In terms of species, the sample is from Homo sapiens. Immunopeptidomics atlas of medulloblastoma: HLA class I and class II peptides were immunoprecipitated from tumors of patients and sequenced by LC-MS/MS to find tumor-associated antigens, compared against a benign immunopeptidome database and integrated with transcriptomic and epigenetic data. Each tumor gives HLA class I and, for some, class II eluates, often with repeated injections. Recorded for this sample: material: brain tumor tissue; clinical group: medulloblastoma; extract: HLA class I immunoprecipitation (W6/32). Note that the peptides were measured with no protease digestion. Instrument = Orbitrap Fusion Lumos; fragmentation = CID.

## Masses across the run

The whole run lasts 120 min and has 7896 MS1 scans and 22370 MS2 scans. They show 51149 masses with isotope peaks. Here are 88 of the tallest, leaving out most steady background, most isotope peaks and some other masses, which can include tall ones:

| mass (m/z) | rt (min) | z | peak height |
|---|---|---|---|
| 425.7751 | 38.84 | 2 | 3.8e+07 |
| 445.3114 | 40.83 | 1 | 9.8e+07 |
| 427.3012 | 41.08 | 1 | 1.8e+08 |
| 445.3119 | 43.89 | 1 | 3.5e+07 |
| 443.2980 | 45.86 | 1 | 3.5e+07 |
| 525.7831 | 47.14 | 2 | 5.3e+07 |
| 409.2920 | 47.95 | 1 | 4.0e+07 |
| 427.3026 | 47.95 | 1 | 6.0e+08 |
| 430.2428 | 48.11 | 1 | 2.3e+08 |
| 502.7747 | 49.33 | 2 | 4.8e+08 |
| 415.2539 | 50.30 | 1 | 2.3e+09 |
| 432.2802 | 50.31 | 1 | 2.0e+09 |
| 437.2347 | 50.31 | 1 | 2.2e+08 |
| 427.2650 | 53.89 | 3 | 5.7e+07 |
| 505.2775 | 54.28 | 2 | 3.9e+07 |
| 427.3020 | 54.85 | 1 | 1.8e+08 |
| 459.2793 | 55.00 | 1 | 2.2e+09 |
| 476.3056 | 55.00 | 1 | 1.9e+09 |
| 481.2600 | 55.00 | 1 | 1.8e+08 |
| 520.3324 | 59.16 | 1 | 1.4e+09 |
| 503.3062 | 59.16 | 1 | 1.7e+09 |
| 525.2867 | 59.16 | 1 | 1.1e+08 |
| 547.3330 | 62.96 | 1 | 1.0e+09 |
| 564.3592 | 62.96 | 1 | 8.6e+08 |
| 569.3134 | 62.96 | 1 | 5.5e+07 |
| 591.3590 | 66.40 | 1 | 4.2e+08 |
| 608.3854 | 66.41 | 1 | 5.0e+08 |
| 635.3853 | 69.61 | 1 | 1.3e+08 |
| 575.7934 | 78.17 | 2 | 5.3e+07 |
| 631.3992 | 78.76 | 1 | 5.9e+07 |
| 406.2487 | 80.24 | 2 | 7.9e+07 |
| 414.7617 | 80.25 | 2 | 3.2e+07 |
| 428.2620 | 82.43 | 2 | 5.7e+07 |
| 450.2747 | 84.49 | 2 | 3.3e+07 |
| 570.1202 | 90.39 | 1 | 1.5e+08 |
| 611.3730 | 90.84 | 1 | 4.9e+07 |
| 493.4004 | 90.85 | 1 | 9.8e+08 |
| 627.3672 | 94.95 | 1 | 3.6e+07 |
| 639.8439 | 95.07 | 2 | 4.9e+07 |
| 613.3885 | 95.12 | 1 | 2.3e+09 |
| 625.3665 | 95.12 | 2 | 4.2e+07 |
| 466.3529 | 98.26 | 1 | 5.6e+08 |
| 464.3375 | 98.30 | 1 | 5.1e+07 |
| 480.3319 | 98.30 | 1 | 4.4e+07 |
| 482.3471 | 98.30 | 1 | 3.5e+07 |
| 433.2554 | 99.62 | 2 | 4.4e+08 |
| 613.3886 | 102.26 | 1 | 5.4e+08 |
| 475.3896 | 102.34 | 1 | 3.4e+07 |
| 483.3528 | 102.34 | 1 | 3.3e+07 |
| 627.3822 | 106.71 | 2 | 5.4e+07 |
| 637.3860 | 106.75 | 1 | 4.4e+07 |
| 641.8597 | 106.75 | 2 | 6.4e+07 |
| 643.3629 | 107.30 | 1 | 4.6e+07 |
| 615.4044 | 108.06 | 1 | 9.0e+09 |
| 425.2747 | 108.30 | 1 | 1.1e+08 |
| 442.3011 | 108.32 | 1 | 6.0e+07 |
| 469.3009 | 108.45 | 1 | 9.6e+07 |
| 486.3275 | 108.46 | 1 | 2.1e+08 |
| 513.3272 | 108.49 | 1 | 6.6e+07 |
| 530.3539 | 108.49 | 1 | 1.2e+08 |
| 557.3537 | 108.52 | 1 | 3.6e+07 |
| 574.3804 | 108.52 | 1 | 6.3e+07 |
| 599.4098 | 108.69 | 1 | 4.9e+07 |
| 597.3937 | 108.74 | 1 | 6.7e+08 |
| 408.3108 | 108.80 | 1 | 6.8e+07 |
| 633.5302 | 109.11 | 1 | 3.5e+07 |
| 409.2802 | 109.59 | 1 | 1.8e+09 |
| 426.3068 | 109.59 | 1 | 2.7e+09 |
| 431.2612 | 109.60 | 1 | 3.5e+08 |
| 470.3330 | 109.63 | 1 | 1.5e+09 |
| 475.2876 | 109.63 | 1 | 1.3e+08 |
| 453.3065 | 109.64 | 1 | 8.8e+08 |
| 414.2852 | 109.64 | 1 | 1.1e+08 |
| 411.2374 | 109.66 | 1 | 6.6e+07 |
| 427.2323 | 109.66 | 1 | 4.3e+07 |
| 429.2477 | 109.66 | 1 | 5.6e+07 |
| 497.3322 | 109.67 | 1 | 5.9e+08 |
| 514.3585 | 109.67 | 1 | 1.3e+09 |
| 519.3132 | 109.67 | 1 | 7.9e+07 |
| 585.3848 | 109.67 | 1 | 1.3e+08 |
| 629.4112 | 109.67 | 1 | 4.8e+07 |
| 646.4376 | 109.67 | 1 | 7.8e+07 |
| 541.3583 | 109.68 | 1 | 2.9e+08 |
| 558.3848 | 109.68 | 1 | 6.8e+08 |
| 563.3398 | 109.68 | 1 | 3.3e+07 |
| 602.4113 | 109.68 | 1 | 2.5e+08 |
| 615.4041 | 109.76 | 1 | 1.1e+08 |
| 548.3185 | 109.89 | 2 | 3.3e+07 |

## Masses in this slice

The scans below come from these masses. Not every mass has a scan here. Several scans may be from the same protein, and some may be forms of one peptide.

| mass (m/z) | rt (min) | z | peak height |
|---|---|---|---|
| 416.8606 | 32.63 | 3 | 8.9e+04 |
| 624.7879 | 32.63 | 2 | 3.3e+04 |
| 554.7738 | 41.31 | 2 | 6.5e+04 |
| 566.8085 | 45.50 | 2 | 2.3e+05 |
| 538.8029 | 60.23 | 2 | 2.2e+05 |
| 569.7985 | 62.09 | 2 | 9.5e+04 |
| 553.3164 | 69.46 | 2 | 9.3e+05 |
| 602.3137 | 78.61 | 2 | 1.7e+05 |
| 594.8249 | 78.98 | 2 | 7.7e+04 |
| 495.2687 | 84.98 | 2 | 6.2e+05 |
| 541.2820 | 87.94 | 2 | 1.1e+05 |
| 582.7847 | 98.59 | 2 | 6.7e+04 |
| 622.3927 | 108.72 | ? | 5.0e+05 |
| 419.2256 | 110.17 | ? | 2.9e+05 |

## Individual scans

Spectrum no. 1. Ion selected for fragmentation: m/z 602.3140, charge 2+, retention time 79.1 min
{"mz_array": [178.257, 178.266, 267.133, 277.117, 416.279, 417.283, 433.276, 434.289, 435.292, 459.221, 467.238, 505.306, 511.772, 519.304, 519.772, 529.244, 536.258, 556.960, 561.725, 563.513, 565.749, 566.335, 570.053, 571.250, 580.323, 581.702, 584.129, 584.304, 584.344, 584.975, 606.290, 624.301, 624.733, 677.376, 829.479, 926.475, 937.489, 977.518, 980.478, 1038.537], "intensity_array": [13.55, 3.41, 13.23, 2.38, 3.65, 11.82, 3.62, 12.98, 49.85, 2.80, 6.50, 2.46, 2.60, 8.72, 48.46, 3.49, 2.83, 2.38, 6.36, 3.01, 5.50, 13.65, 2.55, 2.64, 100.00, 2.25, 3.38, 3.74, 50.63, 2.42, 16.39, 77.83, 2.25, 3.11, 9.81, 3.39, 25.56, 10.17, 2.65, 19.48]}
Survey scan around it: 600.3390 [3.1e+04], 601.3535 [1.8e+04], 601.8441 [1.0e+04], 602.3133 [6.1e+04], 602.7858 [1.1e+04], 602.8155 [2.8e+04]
Fragment annotation: 267.133 is y2+, 459.221 is int(PPYT), 467.238 is b3+, 519.772 is b8++, 580.323 is b4+, 606.290 is y5-H2O+, 624.301 is y5+, 677.376 is b5+, 937.489 is b7+, 1038.537 is b8+
Peptide: RYFLPPYTF 0.99
Source protein: snRNA-activating protein complex subunit 1 (SNAPC1, Q16533)

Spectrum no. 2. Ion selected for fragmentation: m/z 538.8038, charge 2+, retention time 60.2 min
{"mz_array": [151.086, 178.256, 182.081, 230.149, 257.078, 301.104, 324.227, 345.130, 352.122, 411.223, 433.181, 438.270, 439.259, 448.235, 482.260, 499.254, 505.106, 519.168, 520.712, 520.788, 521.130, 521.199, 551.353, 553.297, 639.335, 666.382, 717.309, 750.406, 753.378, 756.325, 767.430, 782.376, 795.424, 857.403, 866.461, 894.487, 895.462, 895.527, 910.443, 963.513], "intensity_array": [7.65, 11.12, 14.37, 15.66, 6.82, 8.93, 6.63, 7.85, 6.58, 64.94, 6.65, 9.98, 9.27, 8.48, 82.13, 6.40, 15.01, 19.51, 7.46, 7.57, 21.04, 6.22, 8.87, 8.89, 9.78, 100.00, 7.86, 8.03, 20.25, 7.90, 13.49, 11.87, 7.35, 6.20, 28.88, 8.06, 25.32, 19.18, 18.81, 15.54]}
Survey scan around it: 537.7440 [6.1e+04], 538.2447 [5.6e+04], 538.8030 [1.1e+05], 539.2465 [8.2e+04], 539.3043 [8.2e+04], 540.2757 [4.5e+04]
Fragment annotation: 182.081 is y1+, 230.149 is int(TK), 324.227 is b3+, 411.223 is y3+, 438.270 is b4+, 439.259 is b8-H2O++, 482.260 is y8++, 551.353 is b5+, 553.297 is int(PLNLD), 639.335 is y5+, 666.382 is b6+, 750.406 is b7-NH3+, 753.378 is y6+, 767.430 is b7+, 866.461 is y7+, 895.527 is b8+, 963.513 is y8+
Peptide: LPLNLDTKY 0.99
Source protein: Vitamin K-dependent protein S (PROS1, P07225)

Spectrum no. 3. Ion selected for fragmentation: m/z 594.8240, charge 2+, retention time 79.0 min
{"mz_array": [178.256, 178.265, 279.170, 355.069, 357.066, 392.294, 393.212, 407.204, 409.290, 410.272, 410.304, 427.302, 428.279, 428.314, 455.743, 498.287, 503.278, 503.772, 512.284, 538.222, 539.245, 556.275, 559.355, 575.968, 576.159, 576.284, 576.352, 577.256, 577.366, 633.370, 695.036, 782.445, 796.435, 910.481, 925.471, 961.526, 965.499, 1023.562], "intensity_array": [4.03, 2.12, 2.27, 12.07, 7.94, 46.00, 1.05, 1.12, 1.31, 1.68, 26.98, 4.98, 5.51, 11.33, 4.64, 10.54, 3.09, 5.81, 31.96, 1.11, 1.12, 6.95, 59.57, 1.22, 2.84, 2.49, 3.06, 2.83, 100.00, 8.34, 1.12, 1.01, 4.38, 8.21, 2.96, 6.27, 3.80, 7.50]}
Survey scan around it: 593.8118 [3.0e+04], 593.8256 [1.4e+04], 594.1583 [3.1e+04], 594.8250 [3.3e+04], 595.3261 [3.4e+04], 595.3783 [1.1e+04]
Fragment annotation: 279.170 is y2+, 393.212 is y3+, 407.204 is b3+, 455.743 is b7++, 503.278 is b8-H2O++, 503.772 is b8-NH3++, 512.284 is b8++, 539.245 is y4-NH3+, 556.275 is y4+, 633.370 is b5+, 782.445 is y6+, 796.435 is b6+, 910.481 is b7+, 1023.562 is b8+
Peptide: SYRIIYNLF 0.99
Source protein: Protein mono-ADP-ribosyltransferase TIPARP (TIPARP, Q7Z3E1)

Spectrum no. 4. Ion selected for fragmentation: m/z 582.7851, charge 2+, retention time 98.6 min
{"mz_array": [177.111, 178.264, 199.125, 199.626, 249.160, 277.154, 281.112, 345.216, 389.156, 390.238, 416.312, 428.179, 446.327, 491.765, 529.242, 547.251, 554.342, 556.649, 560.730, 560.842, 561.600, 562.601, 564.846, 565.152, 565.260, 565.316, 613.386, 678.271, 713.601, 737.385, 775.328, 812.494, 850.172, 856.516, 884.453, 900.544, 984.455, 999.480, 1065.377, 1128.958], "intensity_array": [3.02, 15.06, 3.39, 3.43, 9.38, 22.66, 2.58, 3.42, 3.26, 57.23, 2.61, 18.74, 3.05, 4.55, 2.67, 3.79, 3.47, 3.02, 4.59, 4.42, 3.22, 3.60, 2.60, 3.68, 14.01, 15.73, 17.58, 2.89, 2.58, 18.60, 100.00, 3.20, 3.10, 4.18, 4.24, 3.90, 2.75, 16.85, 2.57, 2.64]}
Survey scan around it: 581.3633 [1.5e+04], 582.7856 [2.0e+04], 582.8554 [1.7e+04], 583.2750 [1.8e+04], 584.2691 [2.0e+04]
Fragment annotation: 249.160 is a2+, 277.154 is b2+, 281.112 is y2+, 390.238 is b3+, 428.179 is y3+, 678.271 is y5+, 737.385 is b6+, 775.328 is y6+, 884.453 is b7+, 999.480 is b8+
Peptide: IYIPSYFDF 0.99
Source protein: U3 small nucleolar RNA-associated protein 25 homolog (UTP25, Q68CQ4)

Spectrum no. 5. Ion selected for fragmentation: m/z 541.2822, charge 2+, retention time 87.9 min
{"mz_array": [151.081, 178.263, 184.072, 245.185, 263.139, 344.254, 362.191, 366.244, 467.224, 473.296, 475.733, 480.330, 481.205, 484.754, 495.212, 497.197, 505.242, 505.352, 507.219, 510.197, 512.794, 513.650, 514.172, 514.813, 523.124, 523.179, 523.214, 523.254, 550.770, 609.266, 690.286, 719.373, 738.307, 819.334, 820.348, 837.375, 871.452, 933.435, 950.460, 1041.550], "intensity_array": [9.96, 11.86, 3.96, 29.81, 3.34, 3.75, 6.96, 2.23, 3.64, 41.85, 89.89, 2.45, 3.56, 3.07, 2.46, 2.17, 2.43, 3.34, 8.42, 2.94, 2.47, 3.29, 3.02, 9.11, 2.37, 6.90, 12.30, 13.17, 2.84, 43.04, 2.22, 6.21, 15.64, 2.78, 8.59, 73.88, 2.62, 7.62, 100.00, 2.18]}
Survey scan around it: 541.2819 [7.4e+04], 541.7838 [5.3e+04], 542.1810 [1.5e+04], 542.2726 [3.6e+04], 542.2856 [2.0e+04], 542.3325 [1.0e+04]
Fragment annotation: 245.185 is y2+, 344.254 is y3+, 473.296 is y4+, 481.205 is b4+, 609.266 is b5+, 738.307 is b6+, 820.348 is b7-NH3+, 837.375 is b7+, 933.435 is b8-NH3+, 950.460 is b8+
Peptide: FFDAQEVLL 0.99
Source protein: Oxysterol-binding protein-related protein 3 (OSBPL3, Q9H4L5) (or a close relative)

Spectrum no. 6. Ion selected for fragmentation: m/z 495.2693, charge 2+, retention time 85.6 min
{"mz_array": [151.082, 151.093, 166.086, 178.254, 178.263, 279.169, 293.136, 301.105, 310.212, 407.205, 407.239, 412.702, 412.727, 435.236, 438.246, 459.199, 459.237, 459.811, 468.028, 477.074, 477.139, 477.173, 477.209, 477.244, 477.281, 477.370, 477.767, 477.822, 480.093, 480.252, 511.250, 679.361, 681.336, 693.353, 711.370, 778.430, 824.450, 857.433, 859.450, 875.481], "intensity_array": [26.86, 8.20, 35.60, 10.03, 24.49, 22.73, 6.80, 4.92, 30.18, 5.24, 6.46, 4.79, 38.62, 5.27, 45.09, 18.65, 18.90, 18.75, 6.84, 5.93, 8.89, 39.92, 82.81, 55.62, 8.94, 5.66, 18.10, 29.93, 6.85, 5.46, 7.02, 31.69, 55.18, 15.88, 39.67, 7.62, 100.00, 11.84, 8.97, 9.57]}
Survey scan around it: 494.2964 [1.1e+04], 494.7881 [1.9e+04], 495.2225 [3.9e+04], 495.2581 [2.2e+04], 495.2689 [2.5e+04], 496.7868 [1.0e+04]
Fragment annotation: 166.086 is y1+, 279.169 is y2+, 511.250 is b5+, 693.353 is b7-H2O+, 711.370 is b7+, 778.430 is y7+, 824.450 is b8+, 875.481 is y8+
Peptide: NPADITVLF 0.99
Source protein: Negative elongation factor C/D (NELFCD, Q8IXH7)

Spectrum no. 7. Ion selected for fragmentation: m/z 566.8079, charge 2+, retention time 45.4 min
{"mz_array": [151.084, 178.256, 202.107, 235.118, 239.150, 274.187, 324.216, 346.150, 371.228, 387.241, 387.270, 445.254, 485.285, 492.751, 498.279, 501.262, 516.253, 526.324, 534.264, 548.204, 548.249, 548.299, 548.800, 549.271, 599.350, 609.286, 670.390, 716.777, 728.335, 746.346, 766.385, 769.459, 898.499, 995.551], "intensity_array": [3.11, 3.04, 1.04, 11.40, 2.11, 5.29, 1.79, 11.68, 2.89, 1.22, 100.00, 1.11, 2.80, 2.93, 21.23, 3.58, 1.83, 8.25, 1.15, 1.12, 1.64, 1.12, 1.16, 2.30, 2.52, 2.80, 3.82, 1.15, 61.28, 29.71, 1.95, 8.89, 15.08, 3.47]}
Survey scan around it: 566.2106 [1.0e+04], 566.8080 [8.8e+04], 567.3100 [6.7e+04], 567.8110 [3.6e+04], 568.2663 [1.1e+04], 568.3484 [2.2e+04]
Fragment annotation: 235.118 is b2+, 346.150 is b3-H2O+, 387.270 is y3+, 492.751 is b9-NH3++, 498.279 is y9++, 501.262 is b9++, 516.253 is b5-H2O+, 534.264 is b5+, 599.350 is y5+, 609.286 is int(PEVAPD), 670.390 is y6+, 728.335 is b7-H2O+, 746.346 is b7+, 769.459 is y7+, 898.499 is y8+, 995.551 is y9+
Peptide: HPEVAPDVRL 0.99
Source protein: Talin-1 (TLN1, Q9Y490)

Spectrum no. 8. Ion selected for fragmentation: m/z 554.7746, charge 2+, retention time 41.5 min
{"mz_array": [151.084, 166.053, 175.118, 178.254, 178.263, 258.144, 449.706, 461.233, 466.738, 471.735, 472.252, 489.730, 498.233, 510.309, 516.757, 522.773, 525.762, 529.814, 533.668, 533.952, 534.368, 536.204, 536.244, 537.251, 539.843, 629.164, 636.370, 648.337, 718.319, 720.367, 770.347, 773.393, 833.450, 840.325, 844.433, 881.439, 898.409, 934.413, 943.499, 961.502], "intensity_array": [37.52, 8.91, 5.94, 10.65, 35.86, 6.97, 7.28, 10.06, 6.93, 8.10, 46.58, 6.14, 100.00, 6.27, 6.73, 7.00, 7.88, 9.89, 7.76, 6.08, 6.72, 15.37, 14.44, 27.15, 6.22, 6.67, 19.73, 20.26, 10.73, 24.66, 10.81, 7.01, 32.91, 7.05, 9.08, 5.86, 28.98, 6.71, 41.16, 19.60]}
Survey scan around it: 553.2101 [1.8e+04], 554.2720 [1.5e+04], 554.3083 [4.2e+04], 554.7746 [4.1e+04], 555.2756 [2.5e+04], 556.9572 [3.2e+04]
Fragment annotation: 166.053 is y1+, 449.706 is y7++, 472.252 is b8++, 498.233 is y8++, 522.773 is parent-CH4SO++, 770.347 is y6+, 773.393 is b6+, 844.433 is b7+, 898.409 is y7+, 943.499 is b8+
Peptide: LPQYRDAVM(+15.99) 0.90
Source protein: U3 small nucleolar RNA-associated protein 25 homolog (UTP25, Q68CQ4)

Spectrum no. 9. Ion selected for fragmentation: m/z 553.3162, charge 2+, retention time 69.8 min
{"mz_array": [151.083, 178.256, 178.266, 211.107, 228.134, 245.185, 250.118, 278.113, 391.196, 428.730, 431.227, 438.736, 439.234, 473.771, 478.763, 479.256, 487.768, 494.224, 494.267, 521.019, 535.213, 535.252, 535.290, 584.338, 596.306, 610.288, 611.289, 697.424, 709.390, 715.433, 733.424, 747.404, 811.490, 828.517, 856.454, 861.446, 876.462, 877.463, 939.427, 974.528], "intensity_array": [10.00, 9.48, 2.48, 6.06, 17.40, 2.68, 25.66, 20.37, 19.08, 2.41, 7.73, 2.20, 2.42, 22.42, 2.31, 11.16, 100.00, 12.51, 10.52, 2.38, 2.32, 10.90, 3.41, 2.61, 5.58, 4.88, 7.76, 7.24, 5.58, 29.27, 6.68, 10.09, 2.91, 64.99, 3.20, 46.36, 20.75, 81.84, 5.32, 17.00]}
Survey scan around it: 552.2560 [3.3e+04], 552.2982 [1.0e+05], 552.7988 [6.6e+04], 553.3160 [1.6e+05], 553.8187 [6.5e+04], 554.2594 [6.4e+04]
Fragment annotation: 228.134 is int(LN), 245.185 is y2+, 250.118 is a2+, 278.113 is b2+, 391.196 is b3+, 431.227 is b7++, 478.763 is b8-H2O++, 479.256 is b8-NH3++, 487.768 is b8++, 697.424 is y6-H2O+, 715.433 is y6+, 747.404 is b6+, 811.490 is y7-NH3+, 828.517 is y7+, 861.446 is b7+, 974.528 is b8+
Peptide: NYIKDLNIL 0.90; NYIINKDIL 0.05
Source protein: CTD small phosphatase-like protein 2 (CTDSPL2, Q05D32)

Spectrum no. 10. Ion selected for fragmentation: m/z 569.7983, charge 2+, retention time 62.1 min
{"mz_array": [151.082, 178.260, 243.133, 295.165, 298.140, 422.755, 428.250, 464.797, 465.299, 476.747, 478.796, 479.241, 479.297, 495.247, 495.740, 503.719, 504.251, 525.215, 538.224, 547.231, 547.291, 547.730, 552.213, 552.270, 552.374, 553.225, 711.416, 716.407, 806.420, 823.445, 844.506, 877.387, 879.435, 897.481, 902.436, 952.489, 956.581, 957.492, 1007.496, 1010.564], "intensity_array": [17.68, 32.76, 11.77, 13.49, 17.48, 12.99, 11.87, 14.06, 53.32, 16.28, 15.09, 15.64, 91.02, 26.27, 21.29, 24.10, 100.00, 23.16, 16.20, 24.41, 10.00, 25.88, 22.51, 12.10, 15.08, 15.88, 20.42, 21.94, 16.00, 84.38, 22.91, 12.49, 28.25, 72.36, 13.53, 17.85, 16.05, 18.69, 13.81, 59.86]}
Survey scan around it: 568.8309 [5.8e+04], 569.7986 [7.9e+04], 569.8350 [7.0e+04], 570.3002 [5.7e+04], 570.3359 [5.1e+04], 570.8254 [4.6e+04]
Fragment annotation: 243.133 is y2-NH3+, 298.140 is b3-H2O+, 476.747 is y7++, 495.247 is b8-H2O++, 495.740 is b8-NH3++, 504.251 is b8++, 806.420 is y6-NH3+, 823.445 is y6+, 879.435 is b7+, 952.489 is y7+, 1007.496 is b8+
Peptide: VSEPRYFQL 0.99
Source protein: Negative elongation factor C/D (NELFCD, Q8IXH7)
Probable co-eluting peptide: KIADRFLLY (2+, m/z 569.83): 295.165 is y2+, 428.250 is b4+, 711.416 is y5+, 844.506 is b7+, 897.481 is y7+, 1010.564 is y8+

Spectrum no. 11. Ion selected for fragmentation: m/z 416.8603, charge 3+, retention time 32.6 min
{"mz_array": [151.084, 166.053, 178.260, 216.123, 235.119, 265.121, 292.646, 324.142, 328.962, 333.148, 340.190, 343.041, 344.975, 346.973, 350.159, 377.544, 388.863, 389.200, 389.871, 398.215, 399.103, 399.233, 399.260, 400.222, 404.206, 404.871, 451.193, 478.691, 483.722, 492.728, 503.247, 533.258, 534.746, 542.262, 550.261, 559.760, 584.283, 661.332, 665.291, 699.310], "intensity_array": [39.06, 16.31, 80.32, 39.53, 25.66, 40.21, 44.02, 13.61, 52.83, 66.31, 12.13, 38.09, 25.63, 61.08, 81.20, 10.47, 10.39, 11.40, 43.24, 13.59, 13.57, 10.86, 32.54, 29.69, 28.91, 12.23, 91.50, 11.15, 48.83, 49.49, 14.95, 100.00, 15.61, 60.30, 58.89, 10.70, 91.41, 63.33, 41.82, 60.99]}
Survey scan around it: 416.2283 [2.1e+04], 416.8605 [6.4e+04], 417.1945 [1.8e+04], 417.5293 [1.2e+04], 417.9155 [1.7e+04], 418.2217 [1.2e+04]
Fragment annotation: 166.053 is y1+, 235.119 is b2+, 265.121 is y2+, 292.646 is y4++, 324.142 is b6-H2O++, 333.148 is b6++, 350.159 is y5++, 451.193 is b4+, 483.722 is b8-H2O++, 492.728 is b8++, 533.258 is b9-H2O++, 542.262 is b9++, 550.261 is b5+, 584.283 is y4+, 665.291 is b6+, 699.310 is y5+
Peptide: HPTDVDYRVM(+15.99) 0.99
Source protein: Pescadillo homolog (PES1, O00541)

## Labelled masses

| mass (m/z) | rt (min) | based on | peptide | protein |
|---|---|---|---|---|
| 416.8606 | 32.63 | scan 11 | HPTDVDYRVM(+15.99) | PES1 |
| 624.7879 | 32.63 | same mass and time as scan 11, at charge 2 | HPTDVDYRVM(+15.99) | PES1 |
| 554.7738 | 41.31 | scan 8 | LPQYRDAVM(+15.99) | UTP25 |
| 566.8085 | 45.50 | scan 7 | HPEVAPDVRL | TLN1 |
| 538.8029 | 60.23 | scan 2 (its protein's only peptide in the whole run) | LPLNLDTKY | PROS1 (rests on one peptide) |
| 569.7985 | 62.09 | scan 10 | VSEPRYFQL | NELFCD |
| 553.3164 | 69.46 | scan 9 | NYIKDLNIL | CTDSPL2 |
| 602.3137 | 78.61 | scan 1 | RYFLPPYTF | SNAPC1 |
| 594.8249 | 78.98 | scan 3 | SYRIIYNLF | TIPARP |
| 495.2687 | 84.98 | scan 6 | NPADITVLF | NELFCD |
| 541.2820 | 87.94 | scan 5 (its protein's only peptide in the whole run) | FFDAQEVLL | OSBPL3 (or a close relative) (rests on one peptide) |
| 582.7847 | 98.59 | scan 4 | IYIPSYFDF | UTP25 |
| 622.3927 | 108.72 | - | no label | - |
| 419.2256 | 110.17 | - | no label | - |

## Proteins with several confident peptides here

- Scans 4 and 8: 2 peptides of U3 small nucleolar RNA-associated protein 25 homolog (UTP25, Q68CQ4). These scans cover residues 603-611 and 616-624 of its 756 residues.
- Scans 6 and 10: 2 peptides of Negative elongation factor C/D (NELFCD, Q8IXH7). These scans cover residues 306-314 and 435-443 of its 590 residues.